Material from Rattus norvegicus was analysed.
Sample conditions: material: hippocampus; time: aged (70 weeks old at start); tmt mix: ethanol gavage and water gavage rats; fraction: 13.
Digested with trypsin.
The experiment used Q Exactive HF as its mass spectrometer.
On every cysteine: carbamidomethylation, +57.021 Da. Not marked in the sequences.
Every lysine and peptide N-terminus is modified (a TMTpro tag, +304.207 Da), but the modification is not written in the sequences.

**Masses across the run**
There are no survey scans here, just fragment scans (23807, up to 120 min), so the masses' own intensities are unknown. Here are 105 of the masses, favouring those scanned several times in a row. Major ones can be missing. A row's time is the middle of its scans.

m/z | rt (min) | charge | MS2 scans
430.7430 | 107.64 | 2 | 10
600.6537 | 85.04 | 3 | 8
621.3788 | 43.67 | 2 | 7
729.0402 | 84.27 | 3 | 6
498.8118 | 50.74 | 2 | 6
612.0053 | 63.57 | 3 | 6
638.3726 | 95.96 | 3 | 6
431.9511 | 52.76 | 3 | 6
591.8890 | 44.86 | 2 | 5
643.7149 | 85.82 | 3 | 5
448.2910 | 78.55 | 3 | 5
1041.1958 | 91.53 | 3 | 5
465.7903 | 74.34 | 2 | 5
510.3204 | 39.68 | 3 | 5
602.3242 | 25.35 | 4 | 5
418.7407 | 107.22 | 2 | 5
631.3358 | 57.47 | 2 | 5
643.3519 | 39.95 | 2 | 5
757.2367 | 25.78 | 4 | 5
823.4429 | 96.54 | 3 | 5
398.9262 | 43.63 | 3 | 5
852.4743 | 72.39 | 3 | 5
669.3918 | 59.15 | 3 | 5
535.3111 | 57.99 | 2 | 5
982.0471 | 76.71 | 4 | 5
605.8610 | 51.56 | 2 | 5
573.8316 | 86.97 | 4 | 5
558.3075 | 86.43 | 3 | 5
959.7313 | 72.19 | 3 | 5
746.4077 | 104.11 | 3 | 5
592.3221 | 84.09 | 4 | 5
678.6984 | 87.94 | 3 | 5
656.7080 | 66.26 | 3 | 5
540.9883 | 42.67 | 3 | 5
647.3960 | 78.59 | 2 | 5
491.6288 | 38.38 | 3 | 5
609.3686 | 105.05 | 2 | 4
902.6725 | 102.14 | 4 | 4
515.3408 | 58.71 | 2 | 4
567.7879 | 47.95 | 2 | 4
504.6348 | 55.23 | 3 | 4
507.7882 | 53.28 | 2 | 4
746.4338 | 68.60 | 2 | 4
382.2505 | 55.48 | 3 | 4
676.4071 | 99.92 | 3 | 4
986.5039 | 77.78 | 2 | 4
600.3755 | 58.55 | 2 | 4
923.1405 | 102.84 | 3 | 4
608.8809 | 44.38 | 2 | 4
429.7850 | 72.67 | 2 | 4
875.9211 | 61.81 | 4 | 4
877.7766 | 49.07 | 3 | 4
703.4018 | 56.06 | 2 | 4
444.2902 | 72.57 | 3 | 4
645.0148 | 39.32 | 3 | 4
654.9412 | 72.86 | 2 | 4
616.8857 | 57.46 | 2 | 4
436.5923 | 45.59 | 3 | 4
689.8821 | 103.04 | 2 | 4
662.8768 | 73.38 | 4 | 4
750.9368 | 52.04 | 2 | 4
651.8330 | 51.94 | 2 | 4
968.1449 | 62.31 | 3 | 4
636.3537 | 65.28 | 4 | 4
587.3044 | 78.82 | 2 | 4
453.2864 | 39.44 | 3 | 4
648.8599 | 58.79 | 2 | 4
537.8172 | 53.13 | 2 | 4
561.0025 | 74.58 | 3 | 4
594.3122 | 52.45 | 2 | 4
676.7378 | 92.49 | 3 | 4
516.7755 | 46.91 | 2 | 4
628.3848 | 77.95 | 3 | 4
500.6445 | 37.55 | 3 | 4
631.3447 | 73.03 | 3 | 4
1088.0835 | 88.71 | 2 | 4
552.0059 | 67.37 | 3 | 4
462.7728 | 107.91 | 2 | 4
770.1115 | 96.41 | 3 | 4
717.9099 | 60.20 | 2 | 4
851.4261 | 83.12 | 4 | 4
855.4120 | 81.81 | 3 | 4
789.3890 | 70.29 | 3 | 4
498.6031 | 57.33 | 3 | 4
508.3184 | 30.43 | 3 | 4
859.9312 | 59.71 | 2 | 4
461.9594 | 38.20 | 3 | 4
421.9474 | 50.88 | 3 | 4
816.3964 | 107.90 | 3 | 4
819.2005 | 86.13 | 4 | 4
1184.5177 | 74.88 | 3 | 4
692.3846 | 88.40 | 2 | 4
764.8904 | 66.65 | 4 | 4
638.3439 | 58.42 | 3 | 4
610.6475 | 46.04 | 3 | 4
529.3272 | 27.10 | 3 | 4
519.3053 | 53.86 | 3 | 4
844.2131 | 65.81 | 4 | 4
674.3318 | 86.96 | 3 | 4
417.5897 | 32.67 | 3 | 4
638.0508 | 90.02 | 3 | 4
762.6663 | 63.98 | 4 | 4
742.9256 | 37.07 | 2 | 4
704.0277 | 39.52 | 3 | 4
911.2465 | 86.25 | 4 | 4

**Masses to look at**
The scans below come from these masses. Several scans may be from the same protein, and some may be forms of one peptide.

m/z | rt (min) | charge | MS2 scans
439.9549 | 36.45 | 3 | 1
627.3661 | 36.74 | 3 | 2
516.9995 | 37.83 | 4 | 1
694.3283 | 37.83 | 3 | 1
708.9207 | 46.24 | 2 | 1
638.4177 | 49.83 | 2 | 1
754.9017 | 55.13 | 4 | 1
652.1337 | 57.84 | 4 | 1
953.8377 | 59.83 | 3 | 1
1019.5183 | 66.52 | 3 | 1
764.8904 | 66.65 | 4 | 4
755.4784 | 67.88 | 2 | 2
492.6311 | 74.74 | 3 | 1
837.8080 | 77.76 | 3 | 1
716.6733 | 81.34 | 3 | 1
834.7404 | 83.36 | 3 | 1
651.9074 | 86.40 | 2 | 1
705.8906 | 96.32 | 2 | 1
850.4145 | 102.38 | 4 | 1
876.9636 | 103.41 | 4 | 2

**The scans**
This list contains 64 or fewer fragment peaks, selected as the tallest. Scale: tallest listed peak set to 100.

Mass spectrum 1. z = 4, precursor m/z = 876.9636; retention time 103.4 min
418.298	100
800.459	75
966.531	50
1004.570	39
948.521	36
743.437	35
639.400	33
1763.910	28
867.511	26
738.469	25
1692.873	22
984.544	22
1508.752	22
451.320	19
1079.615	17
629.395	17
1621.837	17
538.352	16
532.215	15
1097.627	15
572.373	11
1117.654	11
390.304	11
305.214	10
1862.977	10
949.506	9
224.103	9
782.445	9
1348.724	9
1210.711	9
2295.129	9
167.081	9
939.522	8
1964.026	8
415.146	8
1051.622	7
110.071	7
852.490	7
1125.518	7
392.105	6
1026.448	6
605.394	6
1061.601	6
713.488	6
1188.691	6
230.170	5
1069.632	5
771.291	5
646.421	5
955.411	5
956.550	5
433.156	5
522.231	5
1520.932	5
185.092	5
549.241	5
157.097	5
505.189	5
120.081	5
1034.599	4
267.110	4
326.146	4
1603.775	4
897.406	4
Best match: LPGGNGPSILSDETVAAICCALHEVTSK
Estimated confidence: secure
Competing matches: nothing close
Source protein: Plakophilin 4 (Pkp4, F1M2K6)
Assignments: {"110.071": "Imm-H", "157.097": "int(PS-CO)", "167.081": "int(PS-H2O)", "185.092": "int(PS)", "267.110": "int(HE)", "305.214": "tag ion", "326.146": "int(PGGN)", "390.304": "a1", "392.105": "int(CCA)", "418.298": "b1", "433.156": "int(SDET)", "451.320": "y1", "505.189": "int(AICC)", "538.352": "y2", "572.373": "b3", "629.395": "b4", "639.400": "y3", "738.469": "y4", "743.437": "b5", "782.445": "b6-H2O", "800.459": "b6", "867.511": "y5", "956.550": "a8", "966.531": "b8-H2O", "984.544": "b8", "1004.570": "y6", "1069.632": "a9", "1079.615": "b9-H2O", "1097.627": "b9", "1117.654": "y7", "1188.691": "y8", "1210.711": "b10", "1348.724": "y9", "1508.752": "y10", "1621.837": "y11", "1692.873": "y12", "1763.910": "y13", "1862.977": "y14", "1964.026": "y15", "2295.129": "y18"}

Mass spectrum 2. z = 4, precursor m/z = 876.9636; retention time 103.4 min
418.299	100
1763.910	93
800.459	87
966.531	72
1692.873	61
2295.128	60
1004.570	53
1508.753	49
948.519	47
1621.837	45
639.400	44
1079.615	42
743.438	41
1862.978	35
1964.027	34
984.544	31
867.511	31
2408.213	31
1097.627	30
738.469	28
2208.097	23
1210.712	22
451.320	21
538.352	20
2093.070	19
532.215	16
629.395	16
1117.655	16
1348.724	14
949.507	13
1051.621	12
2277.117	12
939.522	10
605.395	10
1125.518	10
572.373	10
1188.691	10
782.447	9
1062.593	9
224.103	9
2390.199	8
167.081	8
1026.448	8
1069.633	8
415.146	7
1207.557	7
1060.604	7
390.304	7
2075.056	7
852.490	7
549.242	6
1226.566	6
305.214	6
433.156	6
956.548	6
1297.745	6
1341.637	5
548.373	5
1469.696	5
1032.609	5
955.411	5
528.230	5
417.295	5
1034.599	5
The same precursor as scan 1 and at about the same time. Recurring here: that scan's y9, y10, y11, y12, y13, y14, y15 and y18.
Best match: LPGGNGPSILSDETVAAICCALHEVTSK
Estimated confidence: secure
Competing matches: nothing close
Source protein: Plakophilin 4 (Pkp4, F1M2K6)
Assignments: {"305.214": "tag ion", "390.304": "a1", "418.299": "b1", "433.156": "int(SDET)", "451.320": "y1", "538.352": "y2", "572.373": "b3", "629.395": "b4", "639.400": "y3", "738.469": "y4", "743.438": "b5", "782.447": "b6-H2O", "800.459": "b6", "867.511": "y5", "956.548": "a8", "966.531": "b8-H2O", "984.544": "b8", "1004.570": "y6", "1069.633": "a9", "1079.615": "b9-H2O", "1097.627": "b9", "1117.655": "y7", "1188.691": "y8", "1210.712": "b10", "1297.745": "b11", "1348.724": "y9", "1508.753": "y10", "1621.837": "y11", "1692.873": "y12", "1763.910": "y13", "1862.978": "y14", "1964.027": "y15", "2075.056": "y16-H2O", "2093.070": "y16", "2208.097": "y17", "2277.117": "y18-H2O", "2295.128": "y18", "2390.199": "y19-H2O", "2408.213": "y19"}

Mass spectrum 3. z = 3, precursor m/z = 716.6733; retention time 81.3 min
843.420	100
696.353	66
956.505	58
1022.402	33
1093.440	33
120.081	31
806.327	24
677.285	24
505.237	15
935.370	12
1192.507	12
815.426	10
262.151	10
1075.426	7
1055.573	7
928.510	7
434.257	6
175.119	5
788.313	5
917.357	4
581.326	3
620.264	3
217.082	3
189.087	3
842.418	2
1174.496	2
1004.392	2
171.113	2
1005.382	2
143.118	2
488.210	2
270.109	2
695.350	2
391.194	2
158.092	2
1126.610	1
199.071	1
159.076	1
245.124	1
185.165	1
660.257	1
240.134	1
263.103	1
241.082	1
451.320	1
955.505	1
Best match: EFDFLVASEEGDNESR
Estimated confidence: secure
Competing matches: nothing close
Source protein: Striatin (Strn, P70483)
Assignments: {"120.081": "Imm-F", "143.118": "int(VA-CO)", "158.092": "y1-NH3", "159.076": "int(AS)", "171.113": "int(VA)", "175.119": "y1", "189.087": "int(SE-CO)", "199.071": "int(SE-H2O)", "217.082": "int(SE)", "245.124": "y2-NH3", "262.151": "y2", "263.103": "int(FD)", "391.194": "y3", "434.257": "b1", "488.210": "y4-NH3", "505.237": "y4", "581.326": "b2", "620.264": "y5", "660.257": "y6-NH3", "677.285": "y6", "696.353": "b3", "788.313": "y7-H2O", "806.327": "y7", "815.426": "a4", "843.420": "b4", "917.357": "y8-H2O", "928.510": "a5", "935.370": "y8", "956.505": "b5", "1004.392": "y9-H2O", "1005.382": "y9-NH3", "1022.402": "y9", "1055.573": "b6", "1075.426": "y10-H2O", "1093.440": "y10", "1126.610": "b7", "1174.496": "y11-H2O", "1192.507": "y11"}

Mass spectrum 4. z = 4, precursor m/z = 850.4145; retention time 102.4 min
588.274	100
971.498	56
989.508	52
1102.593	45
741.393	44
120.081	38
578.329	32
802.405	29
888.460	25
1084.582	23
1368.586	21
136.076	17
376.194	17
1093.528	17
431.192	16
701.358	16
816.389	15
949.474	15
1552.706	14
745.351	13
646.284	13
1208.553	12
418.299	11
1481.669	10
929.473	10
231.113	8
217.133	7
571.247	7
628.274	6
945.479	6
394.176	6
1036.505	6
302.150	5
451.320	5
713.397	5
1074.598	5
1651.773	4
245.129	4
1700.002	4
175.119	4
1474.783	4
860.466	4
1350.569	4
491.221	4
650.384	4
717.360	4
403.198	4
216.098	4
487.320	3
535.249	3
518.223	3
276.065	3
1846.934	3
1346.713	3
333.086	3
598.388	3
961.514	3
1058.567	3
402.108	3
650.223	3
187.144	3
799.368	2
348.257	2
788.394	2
Best match: LCYFTLPFGESQVAICDGSFTIPDNSR
Estimated confidence: secure
Competing matches: nothing close
Source protein: AP2-associated protein kinase 1 (Aak1, P0C1X8)
Assignments: {"120.081": "Imm-F", "136.076": "Imm-Y", "175.119": "y1", "216.098": "int(SQ)", "217.133": "int(PF-CO)", "245.129": "int(PF)", "276.065": "int(CD)", "302.150": "int(PFG)", "333.086": "int(CDG)", "376.194": "y3", "418.299": "b1", "431.192": "int(PFGE)", "491.221": "y4", "518.223": "int(PFGES)", "571.247": "y5-NH3", "578.329": "b2", "588.274": "y5", "646.284": "int(PFGESQ)", "701.358": "y6", "713.397": "a3", "741.393": "b3", "802.405": "y7", "860.466": "a4", "888.460": "b4", "949.474": "y8", "961.514": "a5", "971.498": "b5-H2O", "989.508": "b5", "1036.505": "y9", "1074.598": "a6", "1084.582": "b6-H2O", "1093.528": "y10", "1102.593": "b6", "1208.553": "y11", "1346.713": "b8", "1350.569": "y12-H2O", "1368.586": "y12", "1481.669": "y13", "1552.706": "y14", "1651.773": "y15", "1846.934": "b13"}

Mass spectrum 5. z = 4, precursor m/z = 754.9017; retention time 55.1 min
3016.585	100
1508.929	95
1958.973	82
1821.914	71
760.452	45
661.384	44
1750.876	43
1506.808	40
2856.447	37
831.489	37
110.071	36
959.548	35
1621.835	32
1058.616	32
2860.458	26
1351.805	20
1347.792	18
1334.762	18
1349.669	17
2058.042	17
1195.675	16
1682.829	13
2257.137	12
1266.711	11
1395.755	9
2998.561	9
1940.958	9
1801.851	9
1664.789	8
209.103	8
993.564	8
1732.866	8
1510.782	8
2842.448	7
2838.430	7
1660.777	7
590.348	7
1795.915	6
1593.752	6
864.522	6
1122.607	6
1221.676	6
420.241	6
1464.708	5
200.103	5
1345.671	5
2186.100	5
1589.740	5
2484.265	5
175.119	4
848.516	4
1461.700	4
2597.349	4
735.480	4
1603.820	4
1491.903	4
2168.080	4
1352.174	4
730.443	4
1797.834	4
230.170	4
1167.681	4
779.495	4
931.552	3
Best match: DLGAVAQVHAEN(+0.98)GDIVEEEQKR
Estimated confidence: secure
Competing matches: nothing close
Source protein: Dihydropyrimidinase-related protein 4 (Dpysl4, Q62951)
Assignments: {"110.071": "Imm-H", "175.119": "y1", "200.103": "int(AQ)", "209.103": "int(HA)", "420.241": "b1", "590.348": "b3", "661.384": "b4", "735.480": "y3", "760.452": "b5", "831.489": "b6", "864.522": "y4", "931.552": "a7", "959.548": "b7", "993.564": "y5", "1058.616": "b8", "1122.607": "y6", "1167.681": "a9", "1195.675": "b9", "1221.676": "y7", "1266.711": "b10", "1334.762": "y8", "1395.755": "b11", "1506.808": "y10", "1510.782": "b12", "1603.820": "y11-H2O", "1621.835": "y11", "1682.829": "b14", "1732.866": "y12-H2O", "1750.876": "y12", "1795.915": "b15", "1821.914": "y13", "1940.958": "y14-H2O", "1958.973": "y14", "2058.042": "y15", "2168.080": "y16-H2O", "2186.100": "y16", "2257.137": "y17", "2484.265": "y20", "2597.349": "y21", "2842.448": "b21", "3016.585": "precursor"}

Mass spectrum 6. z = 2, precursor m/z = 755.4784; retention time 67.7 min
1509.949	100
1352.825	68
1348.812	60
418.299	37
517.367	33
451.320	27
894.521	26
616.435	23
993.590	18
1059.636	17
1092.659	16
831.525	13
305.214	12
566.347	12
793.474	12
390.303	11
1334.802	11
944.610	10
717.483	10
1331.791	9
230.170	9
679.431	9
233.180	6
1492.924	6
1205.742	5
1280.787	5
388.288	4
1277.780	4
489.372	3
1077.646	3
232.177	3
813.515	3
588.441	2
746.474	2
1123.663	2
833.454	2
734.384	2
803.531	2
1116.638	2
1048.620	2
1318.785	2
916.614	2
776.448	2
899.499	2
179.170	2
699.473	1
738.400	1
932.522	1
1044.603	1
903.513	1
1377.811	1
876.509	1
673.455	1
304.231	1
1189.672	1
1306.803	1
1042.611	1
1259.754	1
Best match: LVVTNLDK
Estimated confidence: secure
Competing matches: nothing close
Source protein: Nck-associated protein 1 (Nckap1, P55161)
Assignments: {"305.214": "tag ion", "390.303": "a1", "418.299": "b1", "451.320": "y1", "489.372": "a2", "517.367": "b2", "566.347": "y2", "588.441": "a3", "616.435": "b3", "679.431": "y3", "699.473": "b4-H2O", "717.483": "b4", "746.474": "precursor-H2O^2", "776.448": "y4-NH3", "793.474": "y4", "803.531": "a5", "813.515": "b5-H2O", "831.525": "b5", "876.509": "y5-H2O", "894.521": "y5", "916.614": "a6", "944.610": "b6", "993.590": "y6", "1042.611": "b7-NH3", "1059.636": "b7", "1092.659": "y7", "1509.949": "precursor"}

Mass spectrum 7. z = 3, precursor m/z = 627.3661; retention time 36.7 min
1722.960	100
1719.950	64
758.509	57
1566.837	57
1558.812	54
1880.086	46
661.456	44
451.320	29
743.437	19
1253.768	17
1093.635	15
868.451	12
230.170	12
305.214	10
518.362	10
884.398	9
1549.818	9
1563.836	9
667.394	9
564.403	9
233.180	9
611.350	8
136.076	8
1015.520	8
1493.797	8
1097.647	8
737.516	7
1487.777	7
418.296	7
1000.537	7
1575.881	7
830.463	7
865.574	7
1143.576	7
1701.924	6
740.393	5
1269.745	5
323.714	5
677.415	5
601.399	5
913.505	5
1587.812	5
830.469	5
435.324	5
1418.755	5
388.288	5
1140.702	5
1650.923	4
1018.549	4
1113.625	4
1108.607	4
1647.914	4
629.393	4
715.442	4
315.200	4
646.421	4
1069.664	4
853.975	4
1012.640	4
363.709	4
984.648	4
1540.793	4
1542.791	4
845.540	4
Best match: KQFGAECK
Estimated confidence: probable
Competing matches: nothing close
Source protein: Pleiotrophin (Ptn, P63090)
Assignments: {"305.214": "tag ion", "451.320": "y1", "611.350": "y2", "737.516": "b1", "740.393": "y3", "865.574": "b2", "868.451": "y5", "984.648": "a3", "1012.640": "b3", "1015.520": "y6", "1069.664": "b4", "1140.702": "b5", "1143.576": "y7", "1269.745": "b6", "1880.086": "precursor"}

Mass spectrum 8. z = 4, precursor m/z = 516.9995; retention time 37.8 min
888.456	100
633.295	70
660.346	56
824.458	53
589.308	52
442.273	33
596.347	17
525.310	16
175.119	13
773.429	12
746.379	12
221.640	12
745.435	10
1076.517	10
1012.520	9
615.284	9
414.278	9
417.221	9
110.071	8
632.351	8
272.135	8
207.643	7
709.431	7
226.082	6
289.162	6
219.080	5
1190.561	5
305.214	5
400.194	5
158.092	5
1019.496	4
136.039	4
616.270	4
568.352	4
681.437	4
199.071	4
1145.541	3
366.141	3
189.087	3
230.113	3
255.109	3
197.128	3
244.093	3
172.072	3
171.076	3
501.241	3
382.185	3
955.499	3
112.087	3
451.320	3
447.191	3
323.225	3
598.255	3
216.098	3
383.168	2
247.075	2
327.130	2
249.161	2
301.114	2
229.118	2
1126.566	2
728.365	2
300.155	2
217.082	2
Best match: HM(+15.99)ALDMGNEIDTQNR
Estimated confidence: secure
Competing matches: nothing close
Source protein: Synaptosomal-associated protein 25 (Snap25, P60881)
Assignments: {"110.071": "Imm-H", "112.087": "Imm-R-NH3", "158.092": "y1-NH3", "172.072": "int(GN)", "175.119": "y1", "189.087": "int(DT-CO)", "199.071": "int(DT-H2O)", "216.098": "int(NE-CO)", "217.082": "int(DT)", "219.080": "int(M(+15.99)A)", "221.640": "b1^2", "226.082": "int(NE-H2O)", "229.118": "int(LD)", "230.113": "int(TQ)", "244.093": "int(NE)", "247.075": "int(DM)", "272.135": "y2-NH3", "289.162": "y2", "300.155": "int(ALD)", "301.114": "int(GNE)", "305.214": "tag ion", "400.194": "y3-NH3", "414.278": "a1", "417.221": "y3", "442.273": "b1", "447.191": "int(M(+15.99)ALD)", "501.241": "y4-NH3", "525.310": "b2-CH4SO", "589.308": "b2", "596.347": "b3-CH4SO", "615.284": "y5-H2O", "616.270": "y5-NH3", "632.351": "a3", "633.295": "y5", "660.346": "b3", "709.431": "b4-CH4SO", "728.365": "y6-H2O", "745.435": "a4", "746.379": "y6", "773.429": "b4", "824.458": "b5-CH4SO", "888.456": "b5", "955.499": "b6-CH4SO", "1012.520": "b7-CH4SO", "1019.496": "b6", "1076.517": "b7", "1126.566": "b8-CH4SO", "1190.561": "b8"}

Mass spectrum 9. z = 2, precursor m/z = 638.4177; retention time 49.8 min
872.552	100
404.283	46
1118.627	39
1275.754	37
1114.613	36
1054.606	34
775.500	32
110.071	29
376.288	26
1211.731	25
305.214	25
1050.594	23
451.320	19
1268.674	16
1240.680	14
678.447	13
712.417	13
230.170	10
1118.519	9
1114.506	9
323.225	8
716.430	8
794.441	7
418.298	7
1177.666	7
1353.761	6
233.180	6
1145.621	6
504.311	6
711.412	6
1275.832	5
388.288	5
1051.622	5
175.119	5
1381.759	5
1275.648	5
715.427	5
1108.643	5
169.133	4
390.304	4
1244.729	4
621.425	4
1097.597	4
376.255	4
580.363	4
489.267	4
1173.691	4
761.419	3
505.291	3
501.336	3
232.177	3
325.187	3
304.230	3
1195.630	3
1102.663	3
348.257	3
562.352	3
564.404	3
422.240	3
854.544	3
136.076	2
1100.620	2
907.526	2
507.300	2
Best match: VPPGGLK
Estimated confidence: secure
Competing matches: nothing close
Source protein: Coronin-7 (Coro7, O35828)
Assignments: {"305.214": "tag ion", "325.187": "int(PGGL)", "376.288": "a1", "404.283": "b1", "422.240": "int(PPGGL)", "451.320": "y1", "501.336": "b2", "564.404": "y2", "621.425": "y3", "678.447": "y4", "775.500": "y5", "872.552": "y6", "1275.832": "precursor"}

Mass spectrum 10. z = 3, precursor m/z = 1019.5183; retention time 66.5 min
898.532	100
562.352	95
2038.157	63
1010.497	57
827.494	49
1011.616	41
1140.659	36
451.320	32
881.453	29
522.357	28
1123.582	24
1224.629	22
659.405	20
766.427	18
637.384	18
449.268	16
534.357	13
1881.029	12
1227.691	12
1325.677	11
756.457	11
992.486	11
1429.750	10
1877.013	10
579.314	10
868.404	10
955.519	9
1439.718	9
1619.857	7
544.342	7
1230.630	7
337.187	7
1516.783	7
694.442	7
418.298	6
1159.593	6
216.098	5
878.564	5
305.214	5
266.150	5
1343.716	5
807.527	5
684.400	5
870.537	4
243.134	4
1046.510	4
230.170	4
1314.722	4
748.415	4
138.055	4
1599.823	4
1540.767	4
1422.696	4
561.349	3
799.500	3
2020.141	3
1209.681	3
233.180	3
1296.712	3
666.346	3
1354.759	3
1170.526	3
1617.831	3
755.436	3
Best match: GSLPPAALESSDSTNTTIEDEDAK
Estimated confidence: secure
Competing matches: nothing close
Source protein: a variant or close relative of Calcium/calmodulin-dependent protein kinase type II subunit beta (Camk2b, P08413)
Assignments: {"216.098": "int(TN)", "243.134": "int(LE)", "266.150": "int(PPA)", "305.214": "tag ion", "337.187": "int(PPAA)", "449.268": "b2", "451.320": "y1", "522.357": "y2", "534.357": "a3", "544.342": "b3-H2O", "562.352": "b3", "579.314": "int(PPAALE)", "637.384": "y3", "659.405": "b4", "748.415": "y4-H2O", "756.457": "b5", "766.427": "y4", "799.500": "a6", "827.494": "b6", "870.537": "a7", "881.453": "y5", "898.532": "b7", "992.486": "y6-H2O", "1010.497": "y6", "1011.616": "b8", "1123.582": "y7", "1140.659": "b9", "1209.681": "b10-H2O", "1224.629": "y8", "1227.691": "b10", "1296.712": "b11-H2O", "1314.722": "b11", "1325.677": "y9", "1422.696": "y10-NH3", "1429.750": "b12", "1439.718": "y10", "1516.783": "b13", "1540.767": "y11", "1599.823": "b14-H2O", "1617.831": "b14"}

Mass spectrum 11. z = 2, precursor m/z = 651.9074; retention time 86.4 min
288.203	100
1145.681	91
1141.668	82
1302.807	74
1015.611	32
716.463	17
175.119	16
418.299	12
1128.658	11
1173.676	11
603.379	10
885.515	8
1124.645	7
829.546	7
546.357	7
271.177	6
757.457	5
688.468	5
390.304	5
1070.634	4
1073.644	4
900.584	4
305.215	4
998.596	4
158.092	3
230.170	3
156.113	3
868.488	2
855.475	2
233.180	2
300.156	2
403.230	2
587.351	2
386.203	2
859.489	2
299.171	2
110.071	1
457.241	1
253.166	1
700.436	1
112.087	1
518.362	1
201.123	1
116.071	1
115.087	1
Best match: LQGILADLR
Estimated confidence: secure
Competing matches: nothing close
Source protein: a variant or close relative of Striatin (Strn, P70483)
Assignments: {"112.087": "Imm-R-NH3", "158.092": "y1-NH3", "175.119": "y1", "271.177": "y2-NH3", "288.203": "y2", "299.171": "int(QGI)", "300.156": "int(LAD)", "305.215": "tag ion", "386.203": "y3-NH3", "390.304": "a1", "403.230": "y3", "418.299": "b1", "457.241": "y4-NH3", "518.362": "a2", "546.357": "b2", "587.351": "y5", "603.379": "b3", "688.468": "a4", "700.436": "y6", "716.463": "b4", "757.457": "y7", "829.546": "b5", "868.488": "y8-NH3", "885.515": "y8", "900.584": "b6", "1015.611": "b7", "1302.807": "precursor"}

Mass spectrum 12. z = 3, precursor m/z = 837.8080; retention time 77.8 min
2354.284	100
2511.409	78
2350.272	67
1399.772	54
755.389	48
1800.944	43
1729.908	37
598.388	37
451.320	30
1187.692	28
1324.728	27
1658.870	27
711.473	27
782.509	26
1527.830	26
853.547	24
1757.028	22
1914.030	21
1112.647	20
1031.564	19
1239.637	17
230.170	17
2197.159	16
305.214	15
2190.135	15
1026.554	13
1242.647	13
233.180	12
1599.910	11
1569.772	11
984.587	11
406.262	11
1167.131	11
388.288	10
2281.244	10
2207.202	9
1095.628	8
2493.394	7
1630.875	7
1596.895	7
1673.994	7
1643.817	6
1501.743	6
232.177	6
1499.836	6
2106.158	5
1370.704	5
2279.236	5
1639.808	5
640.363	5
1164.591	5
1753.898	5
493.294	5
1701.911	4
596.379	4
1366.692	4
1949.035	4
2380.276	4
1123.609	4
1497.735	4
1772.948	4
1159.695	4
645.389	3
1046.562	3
Best match: TSFDKPDQMAALFK
Estimated confidence: secure
Competing matches: nothing close
Source protein: Nck-associated protein 1 (Nckap1, P55161)
Assignments: {"305.214": "tag ion", "406.262": "b1", "451.320": "y1", "493.294": "b2", "598.388": "y2", "640.363": "b3", "645.389": "int(DKP)", "711.473": "y3", "755.389": "b4", "782.509": "y4", "853.547": "y5", "984.587": "y6", "1095.628": "y7-NH3", "1112.647": "y7", "1159.695": "a5", "1187.692": "b5", "1324.728": "y9", "1399.772": "b7", "1499.836": "a8", "1527.830": "b8", "1630.875": "a9", "1658.870": "b9", "1701.911": "a10", "1729.908": "b10", "1757.028": "y10", "1772.948": "a11", "1800.944": "b11", "1914.030": "b12", "2106.158": "y13", "2511.409": "precursor"}

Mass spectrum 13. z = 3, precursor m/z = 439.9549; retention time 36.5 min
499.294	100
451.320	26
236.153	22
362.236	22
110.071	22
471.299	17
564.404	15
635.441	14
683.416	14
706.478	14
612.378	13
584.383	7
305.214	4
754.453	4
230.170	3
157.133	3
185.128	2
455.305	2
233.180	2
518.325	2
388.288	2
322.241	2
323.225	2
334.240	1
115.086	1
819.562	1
Best match: GHIAALK
Estimated confidence: secure
Competing matches: nothing close
Source protein: UDP-glucose 4-epimerase (Gale, P18645)
Assignments: {"110.071": "Imm-H", "157.133": "int(IA-CO)", "185.128": "int(IA)", "305.214": "tag ion", "334.240": "a1", "362.236": "b1", "451.320": "y1", "471.299": "a2", "499.294": "b2", "564.404": "y2", "584.383": "a3", "612.378": "b3", "635.441": "y3", "683.416": "b4", "706.478": "y4", "754.453": "b5", "819.562": "y5"}

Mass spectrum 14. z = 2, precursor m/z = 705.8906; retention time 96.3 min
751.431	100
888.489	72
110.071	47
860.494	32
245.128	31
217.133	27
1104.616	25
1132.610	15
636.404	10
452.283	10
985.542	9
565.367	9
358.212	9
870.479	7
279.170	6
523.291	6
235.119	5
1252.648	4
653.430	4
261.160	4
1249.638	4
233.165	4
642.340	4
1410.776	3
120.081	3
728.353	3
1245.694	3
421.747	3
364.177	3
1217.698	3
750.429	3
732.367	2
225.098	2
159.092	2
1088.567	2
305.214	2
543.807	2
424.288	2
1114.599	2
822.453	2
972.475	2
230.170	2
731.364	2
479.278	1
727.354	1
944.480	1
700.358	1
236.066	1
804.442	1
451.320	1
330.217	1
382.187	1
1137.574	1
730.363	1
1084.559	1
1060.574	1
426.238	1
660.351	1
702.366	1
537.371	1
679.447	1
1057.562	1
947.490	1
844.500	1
Best match: FLADHPFLF
Estimated confidence: secure
Competing matches: nothing close
Source protein: Serpin B6 (Serpinb6a, A0ABK0LM84)
Assignments: {"110.071": "Imm-H", "120.081": "Imm-F", "217.133": "int(PF-CO)", "235.119": "int(HP)", "245.128": "int(PF)", "261.160": "y2-H2O", "279.170": "y2", "305.214": "tag ion", "358.212": "int(PFL)", "382.187": "int(HPF)", "424.288": "a1", "426.238": "y3", "452.283": "b1", "523.291": "y4", "537.371": "a2", "565.367": "b2", "636.404": "b3", "660.351": "y5", "751.431": "b4", "860.494": "a5", "870.479": "b5-H2O", "888.489": "b5", "985.542": "b6", "1104.616": "a7", "1114.599": "b7-H2O", "1132.610": "b7", "1217.698": "a8", "1245.694": "b8", "1410.776": "precursor"}

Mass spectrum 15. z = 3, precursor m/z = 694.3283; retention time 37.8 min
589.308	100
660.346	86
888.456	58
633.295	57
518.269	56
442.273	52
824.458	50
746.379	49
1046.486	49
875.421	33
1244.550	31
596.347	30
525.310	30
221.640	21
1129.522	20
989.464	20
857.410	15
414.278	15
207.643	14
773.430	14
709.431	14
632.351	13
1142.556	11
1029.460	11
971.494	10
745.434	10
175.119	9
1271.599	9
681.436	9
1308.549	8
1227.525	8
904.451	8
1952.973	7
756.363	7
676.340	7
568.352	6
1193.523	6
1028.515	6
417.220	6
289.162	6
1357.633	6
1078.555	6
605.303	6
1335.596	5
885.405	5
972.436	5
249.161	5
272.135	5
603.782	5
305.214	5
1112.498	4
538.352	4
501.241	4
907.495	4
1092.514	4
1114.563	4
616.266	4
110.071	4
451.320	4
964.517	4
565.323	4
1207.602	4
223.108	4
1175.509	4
Relative to scan 8, the neutral mass is about 15.99 Da heavier. Recurring here: that scan's b3, b4, b5, y1, y2, y3, y5 and y6. Shifted by that mass: that scan's b7 to 1092.514.
Best match: HM(+15.99)ALDM(+15.99)GNEIDTQNR
Estimated confidence: secure
Competing matches: nothing close
Source protein: Synaptosomal-associated protein 25 (Snap25, P60881)
Assignments: {"110.071": "Imm-H", "175.119": "y1", "221.640": "b1^2", "272.135": "y2-NH3", "289.162": "y2", "305.214": "tag ion", "414.278": "a1", "417.220": "y3", "442.273": "b1", "501.241": "y4-NH3", "518.269": "y4", "525.310": "b2-CH4SO", "589.308": "b2", "596.347": "b3-CH4SO", "603.782": "b8^2", "616.266": "y5-NH3", "632.351": "a3", "633.295": "y5", "660.346": "b3", "709.431": "b4-CH4SO", "745.434": "a4", "746.379": "y6", "773.430": "b4", "824.458": "b5-CH4SO", "857.410": "y7-H2O", "875.421": "y7", "888.456": "b5", "971.494": "b6-CH4SO", "972.436": "y8-NH3", "989.464": "y8", "1028.515": "b7-CH4SO", "1029.460": "y9-NH3", "1046.486": "y9", "1092.514": "b7", "1129.522": "y10-CH4SO", "1142.556": "b8-CH4SO", "1175.509": "y10-H2O", "1193.523": "y10", "1244.550": "y11-CH4SO", "1271.599": "b9-CH4SO", "1308.549": "y11", "1335.596": "b9", "1357.633": "y12-CH4SO"}

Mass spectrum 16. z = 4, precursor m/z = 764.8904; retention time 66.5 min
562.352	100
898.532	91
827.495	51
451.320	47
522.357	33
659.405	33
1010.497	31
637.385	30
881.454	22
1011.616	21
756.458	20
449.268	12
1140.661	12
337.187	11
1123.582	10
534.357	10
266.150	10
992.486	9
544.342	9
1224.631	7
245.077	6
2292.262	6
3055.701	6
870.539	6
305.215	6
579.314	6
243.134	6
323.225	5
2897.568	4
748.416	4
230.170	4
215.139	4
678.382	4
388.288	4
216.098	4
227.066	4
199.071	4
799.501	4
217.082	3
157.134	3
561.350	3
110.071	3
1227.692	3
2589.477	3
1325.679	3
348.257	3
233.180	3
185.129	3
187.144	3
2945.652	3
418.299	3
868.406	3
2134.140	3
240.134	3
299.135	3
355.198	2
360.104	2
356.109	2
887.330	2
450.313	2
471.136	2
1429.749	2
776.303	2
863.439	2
The same neutral mass as scan 10, at another charge and at about the same time. Shared peaks include that scan's y1, y2, y3, y5, y6, y7, y8 and y9.
Best match: GSLPPAALESSDSTNTTIEDEDAK
Estimated confidence: secure
Competing matches: nothing close
Source protein: a variant or close relative of Calcium/calmodulin-dependent protein kinase type II subunit beta (Camk2b, P08413)
Assignments: {"157.134": "int(AL-CO)", "185.129": "int(AL)", "187.144": "int(TI-CO)", "199.071": "int(ES-H2O)", "215.139": "int(TI)", "216.098": "int(TN)", "217.082": "int(ES)", "227.066": "int(ED-H2O)", "240.134": "int(PAA)", "243.134": "int(LE)", "245.077": "int(ED)", "266.150": "int(PPA)", "305.215": "tag ion", "337.187": "int(PPAA)", "360.104": "int(DED)", "449.268": "b2", "451.320": "y1", "522.357": "y2", "534.357": "a3", "544.342": "b3-H2O", "562.352": "b3", "579.314": "int(PPAALE)", "637.385": "y3", "659.405": "b4", "748.416": "y4-H2O", "756.458": "b5", "799.501": "a6", "827.495": "b6", "863.439": "y5-H2O", "870.539": "a7", "881.454": "y5", "898.532": "b7", "992.486": "y6-H2O", "1010.497": "y6", "1011.616": "b8", "1123.582": "y7", "1140.661": "b9", "1224.631": "y8", "1227.692": "b10", "1325.679": "y9", "1429.749": "b12"}

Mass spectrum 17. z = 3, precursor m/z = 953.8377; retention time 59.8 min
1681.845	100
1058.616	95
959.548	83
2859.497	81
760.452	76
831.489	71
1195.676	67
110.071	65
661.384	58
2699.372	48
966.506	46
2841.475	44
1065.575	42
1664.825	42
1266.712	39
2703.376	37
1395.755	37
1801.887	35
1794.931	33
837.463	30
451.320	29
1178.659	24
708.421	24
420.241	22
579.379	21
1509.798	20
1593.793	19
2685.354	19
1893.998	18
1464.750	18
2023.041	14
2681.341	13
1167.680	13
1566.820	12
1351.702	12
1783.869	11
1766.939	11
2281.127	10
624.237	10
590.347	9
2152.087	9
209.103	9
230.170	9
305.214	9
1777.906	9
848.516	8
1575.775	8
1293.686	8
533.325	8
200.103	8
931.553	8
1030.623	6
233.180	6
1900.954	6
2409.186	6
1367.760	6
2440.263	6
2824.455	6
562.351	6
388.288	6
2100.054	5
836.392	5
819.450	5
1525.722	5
Compared with scan 5, the neutral mass is about 157.09 Da lighter. The peaks in common include that scan's b4, b5, b6, b7, b8, b9, b10 and b11. Shifted by that mass: scan 5's y11 to 1464.750 (y10 here), y12 to 1593.793 (y11 here), y13 to 1664.825 (y12 here), y14 to 1801.887 (y13 here), y15 to 1900.954 (y14 here).
Best match: DLGAVAQVHAENGDIVEEEQK
Estimated confidence: secure
Competing matches: nothing close
Source protein: Dihydropyrimidinase-related protein 4 (Dpysl4, Q62951)
Assignments: {"110.071": "Imm-H", "200.103": "int(AQ)", "209.103": "int(HA)", "305.214": "tag ion", "420.241": "b1", "451.320": "y1", "533.325": "b2", "562.351": "a3", "579.379": "y2", "590.347": "b3", "661.384": "b4", "708.421": "y3", "760.452": "b5", "819.450": "y4-H2O", "831.489": "b6", "837.463": "y4", "931.553": "a7", "959.548": "b7", "966.506": "y5", "1030.623": "a8", "1058.616": "b8", "1065.575": "y6", "1167.680": "a9", "1178.659": "y7", "1195.676": "b9", "1266.712": "b10", "1293.686": "y8", "1367.760": "a11", "1395.755": "b11", "1464.750": "y10", "1509.798": "b12", "1566.820": "b13", "1575.775": "y11-H2O", "1593.793": "y11", "1664.825": "y12", "1681.845": "b14", "1766.939": "a15", "1777.906": "b15-NH3", "1783.869": "y13-H2O", "1794.931": "b15", "1801.887": "y13", "1893.998": "b16", "1900.954": "y14", "2023.041": "b17", "2100.054": "y16", "2152.087": "b18", "2281.127": "b19", "2409.186": "b20", "2440.263": "y20", "2859.497": "precursor"}

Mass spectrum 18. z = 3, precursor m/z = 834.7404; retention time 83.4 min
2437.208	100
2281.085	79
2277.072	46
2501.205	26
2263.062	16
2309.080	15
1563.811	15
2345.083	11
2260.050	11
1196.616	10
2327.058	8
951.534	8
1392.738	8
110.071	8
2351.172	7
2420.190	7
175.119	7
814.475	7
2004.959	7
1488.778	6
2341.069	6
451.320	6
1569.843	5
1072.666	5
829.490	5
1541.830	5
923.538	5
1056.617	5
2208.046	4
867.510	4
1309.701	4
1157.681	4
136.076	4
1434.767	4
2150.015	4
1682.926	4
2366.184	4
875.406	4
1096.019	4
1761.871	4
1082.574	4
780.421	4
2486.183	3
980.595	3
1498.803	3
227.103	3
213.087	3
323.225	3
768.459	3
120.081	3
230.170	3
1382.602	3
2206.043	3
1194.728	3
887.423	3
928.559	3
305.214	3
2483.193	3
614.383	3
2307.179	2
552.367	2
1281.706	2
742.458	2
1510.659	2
Best match: ENEM(+15.99)DENLEQVSGIIGNLR with a sodium ion in place of a proton (+21.982 Da); the site is not settled
Estimated confidence: uncertain
Competing matches: nothing close
Source protein: Synaptosomal-associated protein 25 (Snap25, P60881), if the peptide is right
Assignments: {"175.119": "y1", "305.214": "tag ion", "742.458": "y7", "829.490": "y8", "875.406": "b5-CH4SO", "928.559": "y9", "1056.617": "y10", "1281.706": "y12-NH3", "1382.602": "b9-CH4SO", "1510.659": "b10-CH4SO", "1563.811": "y14", "1761.871": "y16-CH4SO", "2004.959": "y18-CH4SO"}

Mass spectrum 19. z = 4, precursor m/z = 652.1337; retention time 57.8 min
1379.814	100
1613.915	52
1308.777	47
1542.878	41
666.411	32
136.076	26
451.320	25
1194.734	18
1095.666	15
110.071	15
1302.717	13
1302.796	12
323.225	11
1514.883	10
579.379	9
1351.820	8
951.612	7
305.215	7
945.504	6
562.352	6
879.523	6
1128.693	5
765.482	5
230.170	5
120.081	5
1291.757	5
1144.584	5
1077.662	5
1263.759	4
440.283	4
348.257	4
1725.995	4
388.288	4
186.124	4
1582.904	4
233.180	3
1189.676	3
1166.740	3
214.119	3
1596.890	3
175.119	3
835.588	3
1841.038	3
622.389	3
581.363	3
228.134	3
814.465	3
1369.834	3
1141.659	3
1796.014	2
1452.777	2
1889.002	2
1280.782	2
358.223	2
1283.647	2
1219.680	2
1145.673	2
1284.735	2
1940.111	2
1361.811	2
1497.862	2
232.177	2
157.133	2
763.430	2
Best match: KVDGSVNAYAINVSQK
Estimated confidence: secure
Competing matches: nothing close
Source protein: U4/U6.U5 small nuclear ribonucleoprotein 27 kDa protein (Snrnp27, A6IAY9)
Assignments: {"136.076": "Imm-Y", "186.124": "int(VN-CO)", "214.119": "int(VN)", "228.134": "int(IN)", "305.215": "tag ion", "451.320": "y1", "562.352": "y2-NH3", "579.379": "y2", "666.411": "y3", "763.430": "b9-NH3^2", "765.482": "y4", "879.523": "y5", "951.612": "b3", "1077.662": "b5-H2O", "1095.666": "b5", "1166.740": "a6", "1194.734": "b6", "1280.782": "a7", "1291.757": "b7-NH3", "1308.777": "b7", "1351.820": "a8", "1361.811": "b8-H2O", "1379.814": "b8", "1514.883": "a9", "1542.878": "b9", "1596.890": "b10-NH3", "1613.915": "b10", "1841.038": "b12", "1940.111": "b13"}

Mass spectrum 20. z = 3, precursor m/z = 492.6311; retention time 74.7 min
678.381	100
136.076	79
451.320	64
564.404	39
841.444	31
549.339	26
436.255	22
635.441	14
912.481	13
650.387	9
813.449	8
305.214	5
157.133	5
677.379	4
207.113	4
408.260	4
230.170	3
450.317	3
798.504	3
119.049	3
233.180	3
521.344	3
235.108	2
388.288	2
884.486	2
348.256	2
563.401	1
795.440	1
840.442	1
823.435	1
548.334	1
Best match: MLEYALK
Estimated confidence: secure
Competing matches: nothing close
Source protein: Striatin (Strn, P70483) (or a close relative)
Assignments: {"136.076": "Imm-Y", "207.113": "int(YA-CO)", "235.108": "int(YA)", "305.214": "tag ion", "408.260": "a1", "436.255": "b1", "451.320": "y1", "521.344": "a2", "549.339": "b2", "564.404": "y2", "635.441": "y3", "650.387": "a3", "678.381": "b3", "798.504": "y4", "813.449": "a4", "823.435": "b4-H2O", "841.444": "b4", "884.486": "a5", "912.481": "b5"}

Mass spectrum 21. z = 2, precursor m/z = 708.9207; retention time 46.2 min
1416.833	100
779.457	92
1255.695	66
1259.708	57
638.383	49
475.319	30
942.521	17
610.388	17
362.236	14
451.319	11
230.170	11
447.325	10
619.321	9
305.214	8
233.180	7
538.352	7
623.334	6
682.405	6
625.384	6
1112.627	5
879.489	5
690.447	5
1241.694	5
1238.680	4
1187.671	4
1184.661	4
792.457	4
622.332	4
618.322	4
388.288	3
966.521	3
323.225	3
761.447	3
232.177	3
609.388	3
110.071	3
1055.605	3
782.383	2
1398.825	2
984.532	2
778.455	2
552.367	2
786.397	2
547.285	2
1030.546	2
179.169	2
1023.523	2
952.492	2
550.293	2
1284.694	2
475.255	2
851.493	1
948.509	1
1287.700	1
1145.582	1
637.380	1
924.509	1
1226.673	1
Best match: GLYPGSSK
Estimated confidence: secure
Competing matches: nothing close
Source protein: Plakophilin 4 (Pkp4, F1M2K6)
Assignments: {"305.214": "tag ion", "362.236": "b1", "447.325": "a2", "451.319": "y1", "475.319": "b2", "538.352": "y2", "610.388": "a3", "625.384": "y3", "638.383": "b3", "682.405": "y4", "761.447": "y5-H2O", "779.457": "y5", "792.457": "b5", "851.493": "a6", "879.489": "b6", "924.509": "y6-H2O", "942.521": "y6", "948.509": "b7-H2O", "966.521": "b7", "1055.605": "y7", "1416.833": "precursor"}

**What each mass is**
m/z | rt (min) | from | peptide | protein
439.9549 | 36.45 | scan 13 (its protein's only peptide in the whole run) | GHIAALK | Gale (rests on one peptide)
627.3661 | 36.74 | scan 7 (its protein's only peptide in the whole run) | KQFGAECK | Ptn (rests on one peptide)
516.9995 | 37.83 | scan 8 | HM(+15.99)ALDMGNEIDTQNR | Snap25
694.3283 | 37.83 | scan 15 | HM(+15.99)ALDM(+15.99)GNEIDTQNR | Snap25
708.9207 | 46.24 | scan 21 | GLYPGSSK | Pkp4
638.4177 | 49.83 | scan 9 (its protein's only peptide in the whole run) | VPPGGLK | Coro7 (rests on one peptide)
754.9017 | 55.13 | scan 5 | DLGAVAQVHAEN(+0.98)GDIVEEEQKR | Dpysl4
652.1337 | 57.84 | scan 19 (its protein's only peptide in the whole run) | KVDGSVNAYAINVSQK | Snrnp27 (rests on one peptide)
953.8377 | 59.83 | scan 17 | DLGAVAQVHAENGDIVEEEQK | Dpysl4
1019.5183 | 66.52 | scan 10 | GSLPPAALESSDSTNTTIEDEDAK | a variant or close relative of Camk2b
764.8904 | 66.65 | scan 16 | GSLPPAALESSDSTNTTIEDEDAK | a variant or close relative of Camk2b
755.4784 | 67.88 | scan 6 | LVVTNLDK | Nckap1
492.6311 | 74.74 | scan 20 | MLEYALK | Strn (or a close relative)
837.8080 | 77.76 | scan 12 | TSFDKPDQMAALFK | Nckap1
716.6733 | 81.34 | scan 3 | EFDFLVASEEGDNESR | Strn
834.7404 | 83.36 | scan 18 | ENEM(+15.99)DENLEQVSGIIGNLR with a sodium ion in place of a proton (+21.982 Da); the site is not settled (only a guess) | Snap25, if the peptide is right
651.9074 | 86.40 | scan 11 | LQGILADLR | a variant or close relative of Strn
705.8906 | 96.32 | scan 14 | FLADHPFLF | Serpinb6a
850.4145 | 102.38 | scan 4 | LCYFTLPFGESQVAICDGSFTIPDNSR | Aak1
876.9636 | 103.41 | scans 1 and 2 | LPGGNGPSILSDETVAAICCALHEVTSK | Pkp4

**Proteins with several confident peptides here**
- Scans 1, 2 and 21: 2 peptides of Plakophilin 4 (Pkp4, F1M2K6). These scans cover residues 876-903 and 1037-1044 of its 1146 residues.
- Scans 3, 11 and 20: 3 peptides of Striatin (Strn, P70483) or of its close relatives.
- Scans 5 and 17: 2 peptides of Dihydropyrimidinase-related protein 4 (Dpysl4, Q62951). These scans cover residues 182-203 of its 564 residues.
- Scans 6 and 12: 2 peptides of Nck-associated protein 1 (Nckap1, P55161). These scans cover residues 670-677 and 882-895 of its 1128 residues.